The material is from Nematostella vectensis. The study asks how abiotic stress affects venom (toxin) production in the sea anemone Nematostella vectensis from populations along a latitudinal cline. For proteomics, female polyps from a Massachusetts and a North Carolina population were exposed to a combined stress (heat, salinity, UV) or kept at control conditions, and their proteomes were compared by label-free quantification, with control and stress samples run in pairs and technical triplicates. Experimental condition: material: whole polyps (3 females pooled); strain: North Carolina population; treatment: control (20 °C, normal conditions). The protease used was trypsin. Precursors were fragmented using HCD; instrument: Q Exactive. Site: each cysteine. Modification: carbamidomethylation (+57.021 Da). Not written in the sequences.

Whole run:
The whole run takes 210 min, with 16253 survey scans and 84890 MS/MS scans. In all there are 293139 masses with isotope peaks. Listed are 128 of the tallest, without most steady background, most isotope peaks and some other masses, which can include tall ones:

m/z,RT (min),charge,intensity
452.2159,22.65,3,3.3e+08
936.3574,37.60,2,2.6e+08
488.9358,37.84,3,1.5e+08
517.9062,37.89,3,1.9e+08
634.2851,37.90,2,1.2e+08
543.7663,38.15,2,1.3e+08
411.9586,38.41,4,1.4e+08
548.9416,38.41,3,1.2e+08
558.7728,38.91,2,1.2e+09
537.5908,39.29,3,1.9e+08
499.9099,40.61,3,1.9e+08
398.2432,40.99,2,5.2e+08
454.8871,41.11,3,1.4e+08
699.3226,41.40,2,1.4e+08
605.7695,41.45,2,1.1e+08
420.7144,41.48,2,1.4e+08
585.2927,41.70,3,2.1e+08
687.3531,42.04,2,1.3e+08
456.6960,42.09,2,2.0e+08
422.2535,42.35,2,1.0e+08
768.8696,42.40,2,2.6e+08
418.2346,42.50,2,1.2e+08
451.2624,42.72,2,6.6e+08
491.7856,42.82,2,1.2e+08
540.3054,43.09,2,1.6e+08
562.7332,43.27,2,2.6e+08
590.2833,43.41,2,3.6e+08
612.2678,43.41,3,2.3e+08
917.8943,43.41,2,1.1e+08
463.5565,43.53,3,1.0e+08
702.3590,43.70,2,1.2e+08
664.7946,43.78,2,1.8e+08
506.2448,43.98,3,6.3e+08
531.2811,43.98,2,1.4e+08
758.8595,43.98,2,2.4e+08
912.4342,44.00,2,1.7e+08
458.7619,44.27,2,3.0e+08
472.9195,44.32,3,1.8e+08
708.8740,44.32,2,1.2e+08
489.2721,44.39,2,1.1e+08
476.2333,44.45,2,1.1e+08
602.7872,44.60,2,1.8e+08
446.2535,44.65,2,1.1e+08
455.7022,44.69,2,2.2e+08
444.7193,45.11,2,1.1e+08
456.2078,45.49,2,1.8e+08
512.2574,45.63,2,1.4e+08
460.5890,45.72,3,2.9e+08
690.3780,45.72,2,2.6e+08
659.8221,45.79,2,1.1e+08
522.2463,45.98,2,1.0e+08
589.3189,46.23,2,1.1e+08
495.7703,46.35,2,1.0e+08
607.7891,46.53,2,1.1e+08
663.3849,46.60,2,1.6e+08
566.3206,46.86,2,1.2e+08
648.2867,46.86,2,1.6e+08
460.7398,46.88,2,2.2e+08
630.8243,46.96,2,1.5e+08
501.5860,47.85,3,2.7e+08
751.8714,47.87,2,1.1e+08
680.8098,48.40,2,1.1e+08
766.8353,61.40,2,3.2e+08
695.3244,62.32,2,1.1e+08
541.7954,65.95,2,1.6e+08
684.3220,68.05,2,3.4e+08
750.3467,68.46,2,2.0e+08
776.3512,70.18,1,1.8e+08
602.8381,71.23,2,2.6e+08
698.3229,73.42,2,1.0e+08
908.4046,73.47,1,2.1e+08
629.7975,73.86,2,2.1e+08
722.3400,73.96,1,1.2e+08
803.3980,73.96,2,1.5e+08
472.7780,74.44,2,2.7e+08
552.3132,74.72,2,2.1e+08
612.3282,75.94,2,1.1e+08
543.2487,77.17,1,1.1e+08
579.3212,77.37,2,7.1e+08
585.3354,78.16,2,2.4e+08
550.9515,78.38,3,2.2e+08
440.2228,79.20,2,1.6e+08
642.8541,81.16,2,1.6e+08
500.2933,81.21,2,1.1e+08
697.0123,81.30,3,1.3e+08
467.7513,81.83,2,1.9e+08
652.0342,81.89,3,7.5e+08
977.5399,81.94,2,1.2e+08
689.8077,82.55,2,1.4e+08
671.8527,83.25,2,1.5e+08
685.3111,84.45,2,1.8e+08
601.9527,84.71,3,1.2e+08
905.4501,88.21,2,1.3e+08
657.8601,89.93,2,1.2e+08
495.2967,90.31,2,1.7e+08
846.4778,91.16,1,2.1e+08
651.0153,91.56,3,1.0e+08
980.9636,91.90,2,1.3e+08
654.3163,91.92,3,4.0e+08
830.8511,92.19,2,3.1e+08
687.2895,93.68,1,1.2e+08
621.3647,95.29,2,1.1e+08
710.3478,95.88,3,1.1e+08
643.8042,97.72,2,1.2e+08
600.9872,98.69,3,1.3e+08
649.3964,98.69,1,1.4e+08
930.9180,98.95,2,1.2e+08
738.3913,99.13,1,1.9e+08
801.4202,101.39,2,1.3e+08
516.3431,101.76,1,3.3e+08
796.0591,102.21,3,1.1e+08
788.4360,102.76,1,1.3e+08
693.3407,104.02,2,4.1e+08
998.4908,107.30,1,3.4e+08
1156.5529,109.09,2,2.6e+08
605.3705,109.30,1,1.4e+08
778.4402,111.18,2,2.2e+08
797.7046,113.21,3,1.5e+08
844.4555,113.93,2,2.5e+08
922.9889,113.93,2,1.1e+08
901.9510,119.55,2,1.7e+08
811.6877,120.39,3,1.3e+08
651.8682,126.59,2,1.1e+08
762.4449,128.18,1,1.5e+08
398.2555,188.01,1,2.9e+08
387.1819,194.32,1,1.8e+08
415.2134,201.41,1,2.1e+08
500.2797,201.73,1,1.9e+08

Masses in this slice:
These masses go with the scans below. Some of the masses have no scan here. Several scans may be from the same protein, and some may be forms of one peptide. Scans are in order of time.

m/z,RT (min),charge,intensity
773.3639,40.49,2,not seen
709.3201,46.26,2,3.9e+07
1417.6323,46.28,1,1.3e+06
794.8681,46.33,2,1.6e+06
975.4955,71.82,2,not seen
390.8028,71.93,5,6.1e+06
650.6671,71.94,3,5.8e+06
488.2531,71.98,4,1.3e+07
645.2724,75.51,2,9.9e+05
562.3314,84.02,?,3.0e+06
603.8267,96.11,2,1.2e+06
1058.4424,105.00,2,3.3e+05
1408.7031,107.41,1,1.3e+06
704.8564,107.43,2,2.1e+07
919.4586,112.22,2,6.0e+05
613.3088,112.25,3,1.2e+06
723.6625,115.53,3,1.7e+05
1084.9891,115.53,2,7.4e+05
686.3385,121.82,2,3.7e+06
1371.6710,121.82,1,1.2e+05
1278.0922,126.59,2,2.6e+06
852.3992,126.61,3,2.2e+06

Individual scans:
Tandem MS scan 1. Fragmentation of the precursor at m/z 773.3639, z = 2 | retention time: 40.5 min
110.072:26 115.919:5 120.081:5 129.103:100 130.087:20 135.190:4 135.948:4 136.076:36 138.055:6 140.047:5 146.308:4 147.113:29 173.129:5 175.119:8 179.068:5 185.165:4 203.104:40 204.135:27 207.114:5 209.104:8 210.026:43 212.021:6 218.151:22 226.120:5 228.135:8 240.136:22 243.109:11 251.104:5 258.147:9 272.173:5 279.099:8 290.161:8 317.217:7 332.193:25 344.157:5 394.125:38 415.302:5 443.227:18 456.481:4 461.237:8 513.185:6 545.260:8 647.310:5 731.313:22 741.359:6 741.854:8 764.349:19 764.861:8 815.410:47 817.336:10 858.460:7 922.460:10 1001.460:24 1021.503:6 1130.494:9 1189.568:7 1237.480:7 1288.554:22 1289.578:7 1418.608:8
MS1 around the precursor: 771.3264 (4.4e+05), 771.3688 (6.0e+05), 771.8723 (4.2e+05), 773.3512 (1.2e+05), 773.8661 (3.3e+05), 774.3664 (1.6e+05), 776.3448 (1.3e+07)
Possible sequences:
1. KESAEGEPAWEGAGK (prob. 0.90)
From: Gelsolin-like domain-containing protein (NEMVEDRAFT_v1g98476, A7RZ88)
Explained peaks: 129.103 (y1-H2O), 130.087 (y1-NH3), 147.113 (y1), 204.135 (y2), 240.136 (b2-H2O), 258.147 (b2), 332.193 (y4), 443.227 (y5-H2O), 461.237 (y5), 545.260 (b5), 647.310 (y6), 731.313 (b7), 764.349 (p-H2O^2), 764.861 (p-NH3^2), 815.410 (y8), 1001.460 (y10), 1130.494 (y11)

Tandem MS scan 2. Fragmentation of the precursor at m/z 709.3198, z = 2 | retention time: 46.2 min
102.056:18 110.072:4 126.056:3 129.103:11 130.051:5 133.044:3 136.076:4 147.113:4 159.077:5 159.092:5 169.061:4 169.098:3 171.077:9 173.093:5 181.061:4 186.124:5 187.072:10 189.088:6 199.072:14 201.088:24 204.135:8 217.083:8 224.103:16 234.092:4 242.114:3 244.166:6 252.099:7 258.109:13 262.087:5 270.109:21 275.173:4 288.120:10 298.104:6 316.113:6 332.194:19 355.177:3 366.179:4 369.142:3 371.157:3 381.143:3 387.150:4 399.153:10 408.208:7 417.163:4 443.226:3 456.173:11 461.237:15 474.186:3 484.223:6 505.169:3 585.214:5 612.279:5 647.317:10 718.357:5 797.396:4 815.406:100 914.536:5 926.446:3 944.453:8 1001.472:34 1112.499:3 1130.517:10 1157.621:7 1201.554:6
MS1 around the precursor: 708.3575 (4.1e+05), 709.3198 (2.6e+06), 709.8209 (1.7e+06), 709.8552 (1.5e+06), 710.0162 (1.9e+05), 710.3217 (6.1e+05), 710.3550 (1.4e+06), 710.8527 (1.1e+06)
Against scan 1, the neutral mass is about 128.09 Da lighter. Shared peaks include scan 1's y1, y2, y4, y5, y6, y8, y10 and y11. Shifted by that mass: scan 1's b5 to 417.163 (b4 here).
Possible sequences:
1. ESAEGEPAWEGAGK (prob. 0.99)
From: Gelsolin-like domain-containing protein (NEMVEDRAFT_v1g98476, A7RZ88)
Explained peaks: 102.056 (a1), 129.103 (y1-H2O), 147.113 (y1), 159.077 (SA internal), 159.092 (imm. W), 169.061 (EG-H2O internal), 169.098 (PA internal), 173.093 (AE-CO internal), 186.124 (y2-H2O), 187.072 (EG internal), 189.088 (a2), 199.072 (b2-H2O), 201.088 (AE internal), 204.135 (y2), 217.083 (b2), 258.109 (AEG internal), 270.109 (b3-H2O), 275.173 (y3), 288.120 (b3), 298.104 (EGE-H2O internal), 316.113 (EGE internal), 332.194 (y4), 355.177 (PAW internal), 387.150 (AEGE internal), 399.153 (b4-H2O), 408.208 (y8^2), 417.163 (b4), 443.226 (y5-H2O), 456.173 (b5-H2O), 461.237 (y5), 474.186 (b5), 484.223 (EPAW internal), 585.214 (b6-H2O), 612.279 (PAWEGA internal), 647.317 (y6), 718.357 (y7), 797.396 (y8-H2O), 815.406 (y8), 926.446 (y9-H2O), 944.453 (y9), 1001.472 (y10), 1112.499 (y11-H2O), 1130.517 (y11), 1201.554 (y12)

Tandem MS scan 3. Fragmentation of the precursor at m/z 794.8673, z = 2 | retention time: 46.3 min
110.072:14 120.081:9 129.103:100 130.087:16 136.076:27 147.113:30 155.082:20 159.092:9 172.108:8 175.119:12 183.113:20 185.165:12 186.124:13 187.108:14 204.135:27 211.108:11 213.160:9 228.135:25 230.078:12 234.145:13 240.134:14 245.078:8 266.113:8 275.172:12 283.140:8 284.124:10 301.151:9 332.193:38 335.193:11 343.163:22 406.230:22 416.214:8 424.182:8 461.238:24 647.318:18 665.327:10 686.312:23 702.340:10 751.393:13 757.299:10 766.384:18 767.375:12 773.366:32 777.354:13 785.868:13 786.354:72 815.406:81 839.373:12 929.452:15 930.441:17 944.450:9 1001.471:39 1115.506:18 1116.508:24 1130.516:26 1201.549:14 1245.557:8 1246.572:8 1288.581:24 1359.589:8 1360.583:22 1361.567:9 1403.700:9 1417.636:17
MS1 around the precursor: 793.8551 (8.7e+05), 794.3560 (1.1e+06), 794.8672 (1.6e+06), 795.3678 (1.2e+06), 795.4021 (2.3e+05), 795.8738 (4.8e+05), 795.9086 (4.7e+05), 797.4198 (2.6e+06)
Relative to scan 1, the neutral mass is about 43.01 Da heavier. The peaks in common include scan 1's y1, y2, y4, y5, y6, y8, y10 and y11. Moved by the same mass: that scan's b2 to 301.151.
Possible sequences:
1. [+43.0058]-KESAEGEPAWEGAGK (prob. 0.90)
From: Gelsolin-like domain-containing protein (NEMVEDRAFT_v1g98476, A7RZ88)
Explained peaks: 129.103 (y1-H2O), 130.087 (y1-NH3), 147.113 (y1), 159.092 (imm. W), 172.108 (b1), 186.124 (y2-H2O), 187.108 (y2-NH3), 204.135 (y2), 275.172 (y3), 283.140 (b2-H2O), 284.124 (b2-NH3), 301.151 (b2), 332.193 (y4), 461.238 (y5), 647.318 (y6), 757.299 (b7-NH3), 785.868 (p-H2O^2), 786.354 (p-NH3^2), 815.406 (y8), 944.450 (y9), 1001.471 (y10), 1130.516 (y11), 1201.549 (y12), 1288.581 (y13), 1417.636 (y14)

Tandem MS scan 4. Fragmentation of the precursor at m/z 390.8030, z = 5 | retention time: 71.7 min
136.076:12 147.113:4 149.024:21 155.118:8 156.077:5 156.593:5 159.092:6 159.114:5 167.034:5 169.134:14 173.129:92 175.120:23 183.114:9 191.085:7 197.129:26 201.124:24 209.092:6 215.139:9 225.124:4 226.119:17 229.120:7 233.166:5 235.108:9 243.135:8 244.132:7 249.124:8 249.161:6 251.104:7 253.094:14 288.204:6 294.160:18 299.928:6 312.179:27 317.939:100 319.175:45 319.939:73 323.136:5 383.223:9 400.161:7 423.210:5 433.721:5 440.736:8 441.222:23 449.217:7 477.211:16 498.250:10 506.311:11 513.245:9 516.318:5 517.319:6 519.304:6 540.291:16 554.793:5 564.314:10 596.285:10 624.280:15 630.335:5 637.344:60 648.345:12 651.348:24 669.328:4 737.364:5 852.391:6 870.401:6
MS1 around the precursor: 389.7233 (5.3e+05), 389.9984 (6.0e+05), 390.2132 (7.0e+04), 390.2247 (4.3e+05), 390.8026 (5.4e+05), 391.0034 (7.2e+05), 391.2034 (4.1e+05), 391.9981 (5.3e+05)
Possible sequences:
1. TVELDHFLDDKPVEHR (prob. 0.99)
From: a variant or close relative of Gelsolin-like domain-containing protein (NEMVEDRAFT_v1g98476, A7RZ88)
Explained peaks: 156.593 (y2^2), 173.129 (a2), 175.120 (y1), 183.114 (b2-H2O), 201.124 (b2), 294.160 (y7^3), 312.179 (y2), 319.175 (y5^2), 383.223 (y6^2), 400.161 (DHF internal), 423.210 (y3-H2O), 440.736 (y7^2), 441.222 (y3), 498.250 (y8^2), 513.245 (LDHF internal), 540.291 (y4), 554.793 (y9^2), 637.344 (y5)

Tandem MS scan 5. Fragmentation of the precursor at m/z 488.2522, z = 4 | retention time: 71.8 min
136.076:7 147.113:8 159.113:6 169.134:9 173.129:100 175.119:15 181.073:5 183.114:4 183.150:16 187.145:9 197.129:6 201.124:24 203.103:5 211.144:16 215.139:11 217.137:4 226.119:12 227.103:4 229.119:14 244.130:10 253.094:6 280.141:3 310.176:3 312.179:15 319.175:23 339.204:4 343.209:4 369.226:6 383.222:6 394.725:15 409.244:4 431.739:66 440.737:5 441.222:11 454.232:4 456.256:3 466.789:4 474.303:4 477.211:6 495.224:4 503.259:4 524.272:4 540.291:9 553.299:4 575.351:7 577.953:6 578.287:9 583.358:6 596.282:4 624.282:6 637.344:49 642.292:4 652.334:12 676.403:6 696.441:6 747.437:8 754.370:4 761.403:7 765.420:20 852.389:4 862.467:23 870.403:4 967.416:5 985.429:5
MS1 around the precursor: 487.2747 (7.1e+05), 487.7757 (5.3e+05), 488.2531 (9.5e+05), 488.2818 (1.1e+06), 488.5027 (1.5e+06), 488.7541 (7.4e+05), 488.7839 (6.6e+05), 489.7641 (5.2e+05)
Same neutral mass as scan 4, in a different charge state and at about the same time. Recurring here: scan 4's y1, y2, y3, y4, y5, y5^2, y6^2 and y7^2.
Possible sequences:
1. TVELDHFLDDKPVEHR (prob. 0.99)
From: a variant or close relative of Gelsolin-like domain-containing protein (NEMVEDRAFT_v1g98476, A7RZ88)
Explained peaks: 169.134 (PV-CO internal), 173.129 (a2), 175.119 (y1), 183.114 (b2-H2O), 197.129 (PV internal), 201.124 (b2), 229.119 (VE internal), 244.130 (DK internal), 253.094 (DH internal), 312.179 (y2), 319.175 (y5^2), 383.222 (y6^2), 440.737 (y7^2), 441.222 (y3), 495.224 (ELDH internal), 540.291 (y4), 637.344 (y5), 754.370 (y12^2)

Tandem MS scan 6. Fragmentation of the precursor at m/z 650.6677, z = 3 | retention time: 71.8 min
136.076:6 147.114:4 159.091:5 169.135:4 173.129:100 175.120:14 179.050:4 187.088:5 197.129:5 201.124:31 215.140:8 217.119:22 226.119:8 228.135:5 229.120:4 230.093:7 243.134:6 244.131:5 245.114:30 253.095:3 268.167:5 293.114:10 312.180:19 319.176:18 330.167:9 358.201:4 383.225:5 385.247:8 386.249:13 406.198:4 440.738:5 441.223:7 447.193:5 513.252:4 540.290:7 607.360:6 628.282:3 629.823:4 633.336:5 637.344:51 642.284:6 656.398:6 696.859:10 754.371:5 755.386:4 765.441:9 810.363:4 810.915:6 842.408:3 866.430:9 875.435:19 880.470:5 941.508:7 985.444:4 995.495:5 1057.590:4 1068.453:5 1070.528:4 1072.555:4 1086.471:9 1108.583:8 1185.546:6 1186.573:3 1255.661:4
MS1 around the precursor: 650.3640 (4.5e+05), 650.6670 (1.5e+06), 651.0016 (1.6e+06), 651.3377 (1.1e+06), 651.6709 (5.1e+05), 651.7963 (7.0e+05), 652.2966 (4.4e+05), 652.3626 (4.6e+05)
Same neutral mass as scan 5, at another charge and at about the same time. Shared peaks include that scan's y2, y3, y4, y5, y5^2, y6^2, y7^2 and y12^2.
Possible sequences:
1. TVELDHFLDDKPVEHR (prob. 0.99)
From: a variant or close relative of Gelsolin-like domain-containing protein (NEMVEDRAFT_v1g98476, A7RZ88)
Explained peaks: 169.135 (PV-CO internal), 173.129 (a2), 175.120 (y1), 197.129 (PV internal), 201.124 (b2), 215.140 (EL-CO internal), 229.120 (VE internal), 243.134 (EL internal), 244.131 (DK internal), 253.095 (DH internal), 312.180 (y2), 319.176 (y5^2), 330.167 (b3), 383.225 (y6^2), 440.738 (y7^2), 441.223 (y3), 513.252 (LDHF internal), 540.290 (y4), 637.344 (y5), 696.859 (y11^2), 754.371 (y12^2), 755.386 (b13^2), 765.441 (y6), 810.915 (y13^2), 842.408 (b7), 866.430 (y14-H2O^2), 875.435 (y14^2), 880.470 (y7), 995.495 (y8), 1070.528 (b9), 1108.583 (y9), 1185.546 (b10), 1255.661 (y10)

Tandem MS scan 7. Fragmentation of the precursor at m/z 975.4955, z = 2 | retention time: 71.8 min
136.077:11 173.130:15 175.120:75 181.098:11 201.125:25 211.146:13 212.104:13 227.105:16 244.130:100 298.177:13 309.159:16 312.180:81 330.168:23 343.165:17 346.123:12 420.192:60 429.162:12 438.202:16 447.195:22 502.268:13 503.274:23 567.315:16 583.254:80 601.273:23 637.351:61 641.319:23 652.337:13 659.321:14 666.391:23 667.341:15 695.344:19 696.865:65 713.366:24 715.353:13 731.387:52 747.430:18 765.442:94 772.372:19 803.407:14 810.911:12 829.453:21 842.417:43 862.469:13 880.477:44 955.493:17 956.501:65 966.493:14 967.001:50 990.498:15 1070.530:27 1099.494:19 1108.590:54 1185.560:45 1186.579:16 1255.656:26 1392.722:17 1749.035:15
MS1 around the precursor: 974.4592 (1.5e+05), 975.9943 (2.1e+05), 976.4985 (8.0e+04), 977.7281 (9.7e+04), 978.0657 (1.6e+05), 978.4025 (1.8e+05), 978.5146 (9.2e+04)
The same neutral mass as scan 4, in a different charge state and at about the same time. Recurring here: scan 4's b2, y1, y2 and y5.
Possible sequences:
1. TVELDHFLDDKPVEHR (prob. 0.99)
From: a variant or close relative of Gelsolin-like domain-containing protein (NEMVEDRAFT_v1g98476, A7RZ88)
Explained peaks: 173.130 (a2), 175.120 (y1), 201.125 (b2), 244.130 (DK internal), 312.180 (y2), 330.168 (b3), 637.351 (y5), 695.344 (b6), 696.865 (y11^2), 747.430 (y6-H2O), 765.442 (y6), 810.911 (y13^2), 842.417 (b7), 862.469 (y7-H2O), 880.477 (y7), 955.493 (b8), 966.493 (p-H2O^2), 967.001 (p-NH3^2), 1070.530 (b9), 1108.590 (y9), 1185.560 (b10), 1255.656 (y10), 1392.722 (y11)

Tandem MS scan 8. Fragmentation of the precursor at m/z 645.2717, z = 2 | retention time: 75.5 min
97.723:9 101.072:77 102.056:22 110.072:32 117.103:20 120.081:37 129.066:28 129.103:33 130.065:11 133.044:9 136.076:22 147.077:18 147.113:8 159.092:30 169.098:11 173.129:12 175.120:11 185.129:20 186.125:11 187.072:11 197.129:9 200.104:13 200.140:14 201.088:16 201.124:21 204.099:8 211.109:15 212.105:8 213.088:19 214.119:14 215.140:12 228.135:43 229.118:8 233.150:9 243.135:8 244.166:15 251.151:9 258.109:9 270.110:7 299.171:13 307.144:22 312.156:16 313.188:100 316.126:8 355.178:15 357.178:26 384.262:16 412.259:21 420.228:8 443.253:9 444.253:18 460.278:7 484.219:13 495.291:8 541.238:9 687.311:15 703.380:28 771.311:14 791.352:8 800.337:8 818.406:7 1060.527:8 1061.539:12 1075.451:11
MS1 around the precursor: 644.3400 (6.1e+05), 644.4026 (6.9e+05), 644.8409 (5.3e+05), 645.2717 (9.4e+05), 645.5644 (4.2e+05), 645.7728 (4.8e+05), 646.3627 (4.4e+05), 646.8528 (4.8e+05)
Relative to scan 2, this peptide measures about 128.10 Da lighter. Moved by the same mass: scan 2's y3 to 147.077 (y2 here), y4 to 204.099 (y3 here), y8 to 687.311 (y7 here).
Possible sequences:
1. ESAEGEPAWEGAG (prob. 0.75)
From: Gelsolin-like domain-containing protein (NEMVEDRAFT_v1g98476, A7RZ88), if the peptide is right
Explained peaks: 102.056 (a1), 129.066 (y2-H2O), 147.077 (y2), 159.092 (imm. W), 204.099 (y3), 270.110 (b3-H2O), 687.311 (y7), 771.311 (b8)

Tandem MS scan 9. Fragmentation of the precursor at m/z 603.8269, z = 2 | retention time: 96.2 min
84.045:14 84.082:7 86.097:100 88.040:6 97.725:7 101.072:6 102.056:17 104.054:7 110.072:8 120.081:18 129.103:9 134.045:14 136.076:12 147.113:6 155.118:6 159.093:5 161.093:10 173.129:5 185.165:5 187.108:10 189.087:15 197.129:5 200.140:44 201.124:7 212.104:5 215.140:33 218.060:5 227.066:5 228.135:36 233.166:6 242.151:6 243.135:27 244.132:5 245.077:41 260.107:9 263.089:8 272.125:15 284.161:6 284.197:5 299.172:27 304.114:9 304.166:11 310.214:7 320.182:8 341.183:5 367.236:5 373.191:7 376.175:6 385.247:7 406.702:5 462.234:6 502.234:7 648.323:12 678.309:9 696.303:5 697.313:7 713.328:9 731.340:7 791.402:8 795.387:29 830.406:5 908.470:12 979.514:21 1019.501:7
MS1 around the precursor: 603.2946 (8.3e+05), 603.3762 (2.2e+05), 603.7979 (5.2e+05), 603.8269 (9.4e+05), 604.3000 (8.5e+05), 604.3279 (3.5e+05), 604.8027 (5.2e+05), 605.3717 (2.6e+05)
Possible sequences:
1. NLALFGSDLEK (prob. 0.50)
2. NLALFGSDIEK (prob. 0.50)
From: Gelsolin-like domain-containing protein (NEMVEDRAFT_v1g98476, A7RZ88)
Explained peaks (first sequence): 84.045 (imm. E-H2O), 84.082 (imm. K-NH3), 86.097 (imm. L/I), 88.040 (imm. D), 102.056 (imm. E), 120.081 (imm. F), 129.103 (y1-H2O), 147.113 (y1), 200.140 (a2), 228.135 (b2), 299.172 (b3), 648.323 (y6), 795.387 (y7), 908.470 (y8), 979.514 (y9)

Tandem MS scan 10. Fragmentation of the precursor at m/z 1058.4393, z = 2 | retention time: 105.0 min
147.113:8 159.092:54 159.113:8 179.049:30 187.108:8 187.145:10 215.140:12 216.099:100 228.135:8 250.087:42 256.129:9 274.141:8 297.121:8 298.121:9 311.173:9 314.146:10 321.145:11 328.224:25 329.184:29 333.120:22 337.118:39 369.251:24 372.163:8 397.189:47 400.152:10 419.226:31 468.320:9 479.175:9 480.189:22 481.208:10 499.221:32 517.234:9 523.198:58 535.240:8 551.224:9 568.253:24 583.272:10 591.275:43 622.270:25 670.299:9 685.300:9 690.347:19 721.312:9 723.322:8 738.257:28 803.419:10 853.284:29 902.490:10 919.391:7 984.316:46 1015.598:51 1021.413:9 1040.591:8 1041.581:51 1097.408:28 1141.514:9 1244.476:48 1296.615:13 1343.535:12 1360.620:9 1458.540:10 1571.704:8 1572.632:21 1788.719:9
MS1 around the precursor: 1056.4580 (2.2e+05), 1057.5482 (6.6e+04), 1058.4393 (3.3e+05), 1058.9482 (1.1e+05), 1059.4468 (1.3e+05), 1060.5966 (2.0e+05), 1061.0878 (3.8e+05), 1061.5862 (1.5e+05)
Possible sequences:
1. SQLNTNDVFIMDSGDHCY (prob. 0.90)
From: a variant or close relative of Gelsolin-like domain-containing protein (NEMVEDRAFT_v1g98476, A7RZ88)
Explained peaks: 216.099 (b2), 311.173 (b3-H2O), 329.184 (b3), 479.175 (y3), 738.257 (y6), 853.284 (y7), 984.316 (y8), 1097.408 (y9), 1244.476 (y10), 1343.535 (y11), 1360.620 (b12-H2O), 1572.632 (y13)

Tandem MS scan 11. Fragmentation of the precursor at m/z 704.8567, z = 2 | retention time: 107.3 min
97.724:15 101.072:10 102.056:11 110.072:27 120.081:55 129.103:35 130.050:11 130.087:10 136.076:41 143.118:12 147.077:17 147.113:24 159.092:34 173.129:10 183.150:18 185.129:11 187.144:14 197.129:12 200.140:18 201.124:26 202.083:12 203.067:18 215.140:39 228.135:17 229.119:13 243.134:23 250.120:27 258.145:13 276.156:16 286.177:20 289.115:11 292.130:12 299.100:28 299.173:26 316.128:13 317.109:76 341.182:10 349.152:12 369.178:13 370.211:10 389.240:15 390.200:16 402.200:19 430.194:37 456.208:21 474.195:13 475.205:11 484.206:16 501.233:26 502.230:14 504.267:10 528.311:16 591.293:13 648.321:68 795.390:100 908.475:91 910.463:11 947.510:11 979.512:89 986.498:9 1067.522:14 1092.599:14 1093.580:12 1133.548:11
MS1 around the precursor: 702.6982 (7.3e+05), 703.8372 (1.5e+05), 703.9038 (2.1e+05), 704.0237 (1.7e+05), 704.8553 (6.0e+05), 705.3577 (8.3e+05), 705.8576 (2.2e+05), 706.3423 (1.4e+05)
Possible sequences:
1. DSNLALFGSDLEK (prob. 0.99)
From: Gelsolin-like domain-containing protein (NEMVEDRAFT_v1g98476, A7RZ88)
Explained peaks: 102.056 (imm. E), 120.081 (imm. F), 129.103 (y1-H2O), 130.087 (y1-NH3), 147.113 (y1), 185.129 (LA internal), 200.140 (NL-CO internal), 201.124 (DL-CO internal), 202.083 (SN internal), 203.067 (b2), 215.140 (LE-CO internal), 228.135 (NL internal), 229.119 (DL internal), 243.134 (LE internal), 258.145 (y2-H2O), 276.156 (y2), 289.115 (a3), 292.130 (FGS internal), 299.100 (b3-H2O), 299.173 (NLA internal), 317.109 (b3), 389.240 (y3), 402.200 (a4), 430.194 (b4), 484.206 (b5-NH3), 501.233 (b5), 504.267 (y4), 648.321 (y6), 795.390 (y7), 908.475 (y8), 979.512 (y9), 1092.599 (y10), 1133.548 (b11)

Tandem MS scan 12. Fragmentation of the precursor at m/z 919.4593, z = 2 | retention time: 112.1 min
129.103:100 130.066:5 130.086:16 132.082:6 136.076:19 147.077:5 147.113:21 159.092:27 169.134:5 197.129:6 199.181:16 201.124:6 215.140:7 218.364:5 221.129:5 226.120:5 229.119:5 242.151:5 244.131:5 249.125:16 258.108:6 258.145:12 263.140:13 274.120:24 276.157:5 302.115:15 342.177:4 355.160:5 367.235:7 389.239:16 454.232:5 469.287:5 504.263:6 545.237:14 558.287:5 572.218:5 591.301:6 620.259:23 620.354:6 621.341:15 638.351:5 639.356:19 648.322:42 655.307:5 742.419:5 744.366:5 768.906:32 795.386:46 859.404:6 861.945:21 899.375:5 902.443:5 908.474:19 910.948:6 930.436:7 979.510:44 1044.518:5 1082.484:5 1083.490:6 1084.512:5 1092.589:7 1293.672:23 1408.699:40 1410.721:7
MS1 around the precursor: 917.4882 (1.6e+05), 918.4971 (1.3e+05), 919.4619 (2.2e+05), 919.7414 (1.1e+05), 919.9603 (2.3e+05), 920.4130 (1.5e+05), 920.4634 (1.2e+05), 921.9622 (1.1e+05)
Compared with scan 11, the neutral mass is about 429.21 Da heavier. Recurring here: that scan's y2, y3, y4, y6, y7, y8, y9 and y10. Moved by the same mass: that scan's b4 to 859.404 (b7 here), b5 to 930.436 (b8 here).
Possible sequences:
1. DWKDSNLALFGSDLEK (prob. 0.99)
From: Gelsolin-like domain-containing protein (NEMVEDRAFT_v1g98476, A7RZ88)
Explained peaks: 129.103 (y1-H2O), 130.086 (y1-NH3), 147.113 (y1), 159.092 (imm. W), 201.124 (DL-CO internal), 229.119 (DL internal), 244.131 (KD internal), 258.145 (y2-H2O), 274.120 (a2), 276.157 (y2), 302.115 (b2), 389.239 (y3), 504.263 (y4), 545.237 (b4), 591.301 (y5), 648.322 (y6), 768.906 (y14^2), 795.386 (y7), 859.404 (b7), 861.945 (y15^2), 902.443 (a8), 908.474 (y8), 910.948 (p-NH3^2), 930.436 (b8), 979.510 (y9), 1092.589 (y10), 1293.672 (y12), 1408.699 (y13)

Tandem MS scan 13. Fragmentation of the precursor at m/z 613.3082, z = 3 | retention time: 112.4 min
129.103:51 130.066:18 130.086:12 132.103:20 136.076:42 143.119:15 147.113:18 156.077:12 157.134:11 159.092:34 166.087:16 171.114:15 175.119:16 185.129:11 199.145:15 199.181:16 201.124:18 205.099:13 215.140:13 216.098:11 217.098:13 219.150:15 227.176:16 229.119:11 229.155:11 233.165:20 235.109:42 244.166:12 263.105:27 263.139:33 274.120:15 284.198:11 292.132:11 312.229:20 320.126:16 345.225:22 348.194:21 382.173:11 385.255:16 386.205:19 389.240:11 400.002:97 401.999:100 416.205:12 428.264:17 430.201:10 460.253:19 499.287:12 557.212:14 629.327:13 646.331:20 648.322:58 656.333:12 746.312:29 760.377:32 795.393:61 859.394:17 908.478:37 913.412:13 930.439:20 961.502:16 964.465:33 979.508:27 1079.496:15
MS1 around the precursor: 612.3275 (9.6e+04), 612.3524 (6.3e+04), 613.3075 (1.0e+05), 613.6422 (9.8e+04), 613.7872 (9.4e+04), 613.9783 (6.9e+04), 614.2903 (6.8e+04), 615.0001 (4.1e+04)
Same neutral mass as scan 12, in a different charge state and at about the same time. The peaks in common include that scan's b7, b8, y1, y3, y6, y7, y8 and y9.
Possible sequences:
1. DWKDSNLALFGSDLEK (prob. 0.99)
From: Gelsolin-like domain-containing protein (NEMVEDRAFT_v1g98476, A7RZ88)
Explained peaks: 129.103 (y1-H2O), 130.066 (y2-NH3^2), 130.086 (y1-NH3), 147.113 (y1), 159.092 (imm. W), 274.120 (a2), 292.132 (FGS internal), 386.205 (SNLA internal), 389.240 (y3), 430.201 (b3), 648.322 (y6), 746.312 (b6), 760.377 (y14-NH3^2), 795.393 (y7), 859.394 (b7), 908.478 (y8), 913.412 (b8-NH3), 930.439 (b8), 961.502 (y9-H2O), 979.508 (y9)

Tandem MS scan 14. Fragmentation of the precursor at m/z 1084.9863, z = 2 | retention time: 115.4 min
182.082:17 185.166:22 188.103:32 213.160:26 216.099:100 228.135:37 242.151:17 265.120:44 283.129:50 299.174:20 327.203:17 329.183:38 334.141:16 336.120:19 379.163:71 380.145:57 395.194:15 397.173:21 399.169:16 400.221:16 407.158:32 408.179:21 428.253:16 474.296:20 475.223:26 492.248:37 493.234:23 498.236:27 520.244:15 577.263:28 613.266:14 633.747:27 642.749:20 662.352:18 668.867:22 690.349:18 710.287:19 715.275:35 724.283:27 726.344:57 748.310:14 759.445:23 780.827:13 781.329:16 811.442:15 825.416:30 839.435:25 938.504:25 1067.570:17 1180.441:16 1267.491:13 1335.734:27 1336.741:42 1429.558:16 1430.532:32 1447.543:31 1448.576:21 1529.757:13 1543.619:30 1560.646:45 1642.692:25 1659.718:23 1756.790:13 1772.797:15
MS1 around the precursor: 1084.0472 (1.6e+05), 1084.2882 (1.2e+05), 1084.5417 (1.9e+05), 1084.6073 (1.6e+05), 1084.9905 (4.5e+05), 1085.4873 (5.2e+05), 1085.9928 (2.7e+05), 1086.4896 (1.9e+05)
Possible sequences:
1. QDYGHFYNGDSYIVLNTY (prob. 0.99)
From: a variant or close relative of Gelsolin-like domain-containing protein (NEMVEDRAFT_v1g98476, A7RZ88)
Explained peaks: 182.082 (y1), 185.166 (IV-CO internal), 213.160 (IV internal), 216.099 (a2), 228.135 (LN internal), 265.120 (y2-H2O), 283.129 (y2), 327.203 (VLN internal), 329.183 (LNT internal), 336.120 (DYG internal), 379.163 (a3), 380.145 (y3-NH3), 397.173 (y3), 407.158 (b3), 428.253 (VLNT internal), 492.248 (y4-H2O), 493.234 (y4-NH3), 633.747 (b11-H2O^2), 642.749 (b11^2), 715.275 (b12-H2O^2), 724.283 (b12^2), 748.310 (b6), 780.827 (b13^2), 781.329 (b13^2 isotope), 1180.441 (b10-NH3), 1429.558 (b12-H2O), 1430.532 (b12-NH3), 1543.619 (b13-NH3), 1560.646 (b13), 1642.692 (b14-NH3), 1659.718 (b14), 1772.797 (b15)

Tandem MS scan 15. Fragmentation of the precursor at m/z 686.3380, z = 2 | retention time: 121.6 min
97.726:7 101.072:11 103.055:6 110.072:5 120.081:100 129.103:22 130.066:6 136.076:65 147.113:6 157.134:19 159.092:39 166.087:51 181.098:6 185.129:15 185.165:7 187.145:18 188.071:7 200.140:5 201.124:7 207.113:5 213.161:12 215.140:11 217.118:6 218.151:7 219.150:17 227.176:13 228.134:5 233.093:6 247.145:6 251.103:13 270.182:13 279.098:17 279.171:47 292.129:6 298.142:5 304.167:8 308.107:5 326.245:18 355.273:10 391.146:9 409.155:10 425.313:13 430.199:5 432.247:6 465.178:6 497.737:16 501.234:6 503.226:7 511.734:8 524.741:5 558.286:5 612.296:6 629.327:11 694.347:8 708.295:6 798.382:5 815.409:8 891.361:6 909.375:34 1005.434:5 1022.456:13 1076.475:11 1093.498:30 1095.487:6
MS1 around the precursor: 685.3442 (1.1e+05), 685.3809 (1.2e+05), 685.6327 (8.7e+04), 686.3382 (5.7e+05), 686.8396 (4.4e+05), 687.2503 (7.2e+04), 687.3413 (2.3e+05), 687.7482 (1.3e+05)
Possible sequences:
1. YDWKDSNLALF (prob. 0.99)
From: Gelsolin-like domain-containing protein (NEMVEDRAFT_v1g98476, A7RZ88)
Explained peaks: 120.081 (imm. F), 136.076 (imm. Y), 157.134 (LA-CO internal), 159.092 (imm. W), 166.087 (y1), 185.129 (LA internal), 200.140 (NL-CO internal), 228.134 (NL internal), 251.103 (a2), 279.098 (b2), 279.171 (y2), 465.178 (b3), 503.226 (b8-NH3^2), 511.734 (b8^2), 708.295 (b5), 891.361 (b7-H2O), 909.375 (b7), 1005.434 (b8-NH3), 1022.456 (b8), 1076.475 (b9-NH3), 1093.498 (b9)

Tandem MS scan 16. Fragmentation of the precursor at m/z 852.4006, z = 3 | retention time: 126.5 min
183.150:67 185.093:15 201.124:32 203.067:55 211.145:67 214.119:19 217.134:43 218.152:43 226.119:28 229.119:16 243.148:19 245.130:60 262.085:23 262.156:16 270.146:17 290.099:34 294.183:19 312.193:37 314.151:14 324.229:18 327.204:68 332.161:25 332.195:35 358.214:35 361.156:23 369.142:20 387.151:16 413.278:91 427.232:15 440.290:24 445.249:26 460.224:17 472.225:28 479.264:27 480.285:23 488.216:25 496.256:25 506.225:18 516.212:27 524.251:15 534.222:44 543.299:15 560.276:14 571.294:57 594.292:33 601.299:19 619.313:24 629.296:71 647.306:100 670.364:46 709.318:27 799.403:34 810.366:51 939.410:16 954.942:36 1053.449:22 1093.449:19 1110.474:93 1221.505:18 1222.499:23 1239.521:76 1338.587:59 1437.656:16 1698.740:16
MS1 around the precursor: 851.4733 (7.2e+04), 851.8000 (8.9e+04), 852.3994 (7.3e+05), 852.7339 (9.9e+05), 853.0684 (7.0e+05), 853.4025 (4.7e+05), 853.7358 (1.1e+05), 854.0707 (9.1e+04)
Possible sequences:
1. SDSPFLPITCVVEGNETDDFNKA (prob. 0.99)
From: a variant or close relative of Gelsolin-like domain-containing protein (NEMVEDRAFT_v1g98476, A7RZ88)
Explained peaks: 183.150 (LP-CO internal), 185.093 (SP internal), 201.124 (y2-NH3), 203.067 (b2), 211.145 (LP internal), 217.134 (PF-CO internal), 218.152 (y2), 229.119 (VE internal), 243.148 (NK internal), 245.130 (PF internal), 262.085 (TC internal), 290.099 (b3), 294.183 (PIT-H2O internal), 312.193 (PIT internal), 314.151 (SPF-H2O internal), 324.229 (LPI internal), 332.161 (SPF internal), 332.195 (y3), 358.214 (PFL internal), 361.156 (TCV internal), 369.142 (b4-H2O), 387.151 (b4), 445.249 (SPFL internal), 460.224 (TCVV internal), 472.225 (PITC internal), 479.264 (y4), 488.216 (CVVE internal), 506.225 (a5), 516.212 (b5-H2O), 534.222 (b5), 571.294 (PITCV internal), 594.292 (y5), 619.313 (a6), 629.296 (b6-H2O), 647.306 (b6), 670.364 (PITCVV internal), 709.318 (y6), 810.366 (y7), 939.410 (y8), 954.942 (y17^2), 1053.449 (y9), 1093.449 (y10-NH3), 1110.474 (y10), 1221.505 (y11-H2O), 1222.499 (y11-NH3), 1239.521 (y11), 1338.587 (y12), 1437.656 (y13), 1698.740 (y15)

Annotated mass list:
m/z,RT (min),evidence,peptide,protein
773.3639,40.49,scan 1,KESAEGEPAWEGAGK,Gelsolin-like domain-containing protein (A7RZ88)
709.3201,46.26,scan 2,ESAEGEPAWEGAGK,Gelsolin-like domain-containing protein (A7RZ88)
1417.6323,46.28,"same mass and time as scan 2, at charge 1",ESAEGEPAWEGAGK,Gelsolin-like domain-containing protein (A7RZ88)
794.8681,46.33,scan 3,[+43.0058]-KESAEGEPAWEGAGK,Gelsolin-like domain-containing protein (A7RZ88)
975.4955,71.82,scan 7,TVELDHFLDDKPVEHR,a variant or close relative of Gelsolin-like domain-containing protein (A7RZ88)
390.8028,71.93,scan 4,TVELDHFLDDKPVEHR,a variant or close relative of Gelsolin-like domain-containing protein (A7RZ88)
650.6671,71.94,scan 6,TVELDHFLDDKPVEHR,a variant or close relative of Gelsolin-like domain-containing protein (A7RZ88)
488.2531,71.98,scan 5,TVELDHFLDDKPVEHR,a variant or close relative of Gelsolin-like domain-containing protein (A7RZ88)
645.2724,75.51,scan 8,ESAEGEPAWEGAG (uncertain),"Gelsolin-like domain-containing protein (A7RZ88), if the peptide is right"
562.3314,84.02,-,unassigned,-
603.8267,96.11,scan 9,NLALFGSDLEK (I or L uncertain),Gelsolin-like domain-containing protein (A7RZ88)
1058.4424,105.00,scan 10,SQLNTNDVFIMDSGDHCY,a variant or close relative of Gelsolin-like domain-containing protein (A7RZ88)
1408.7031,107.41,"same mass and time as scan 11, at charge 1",DSNLALFGSDLEK,Gelsolin-like domain-containing protein (A7RZ88)
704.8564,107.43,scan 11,DSNLALFGSDLEK,Gelsolin-like domain-containing protein (A7RZ88)
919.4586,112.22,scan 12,DWKDSNLALFGSDLEK,Gelsolin-like domain-containing protein (A7RZ88)
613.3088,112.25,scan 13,DWKDSNLALFGSDLEK,Gelsolin-like domain-containing protein (A7RZ88)
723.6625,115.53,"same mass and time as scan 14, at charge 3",QDYGHFYNGDSYIVLNTY,a variant or close relative of Gelsolin-like domain-containing protein (A7RZ88)
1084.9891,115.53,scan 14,QDYGHFYNGDSYIVLNTY,a variant or close relative of Gelsolin-like domain-containing protein (A7RZ88)
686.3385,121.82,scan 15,YDWKDSNLALF,Gelsolin-like domain-containing protein (A7RZ88)
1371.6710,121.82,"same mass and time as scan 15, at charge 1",YDWKDSNLALF,Gelsolin-like domain-containing protein (A7RZ88)
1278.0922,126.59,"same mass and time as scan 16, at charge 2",SDSPFLPITCVVEGNETDDFNKA,a variant or close relative of Gelsolin-like domain-containing protein (A7RZ88)
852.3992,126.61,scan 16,SDSPFLPITCVVEGNETDDFNKA,a variant or close relative of Gelsolin-like domain-containing protein (A7RZ88)

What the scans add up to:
- Scans 1, 2, 3, 4, 5, 6, 7, 9, 10, 11, 12, 13, 14, 15 and 16: 10 peptides of Gelsolin-like domain-containing protein (NEMVEDRAFT_v1g98476, A7RZ88) or of its close relatives. Scan 8 may belong here too.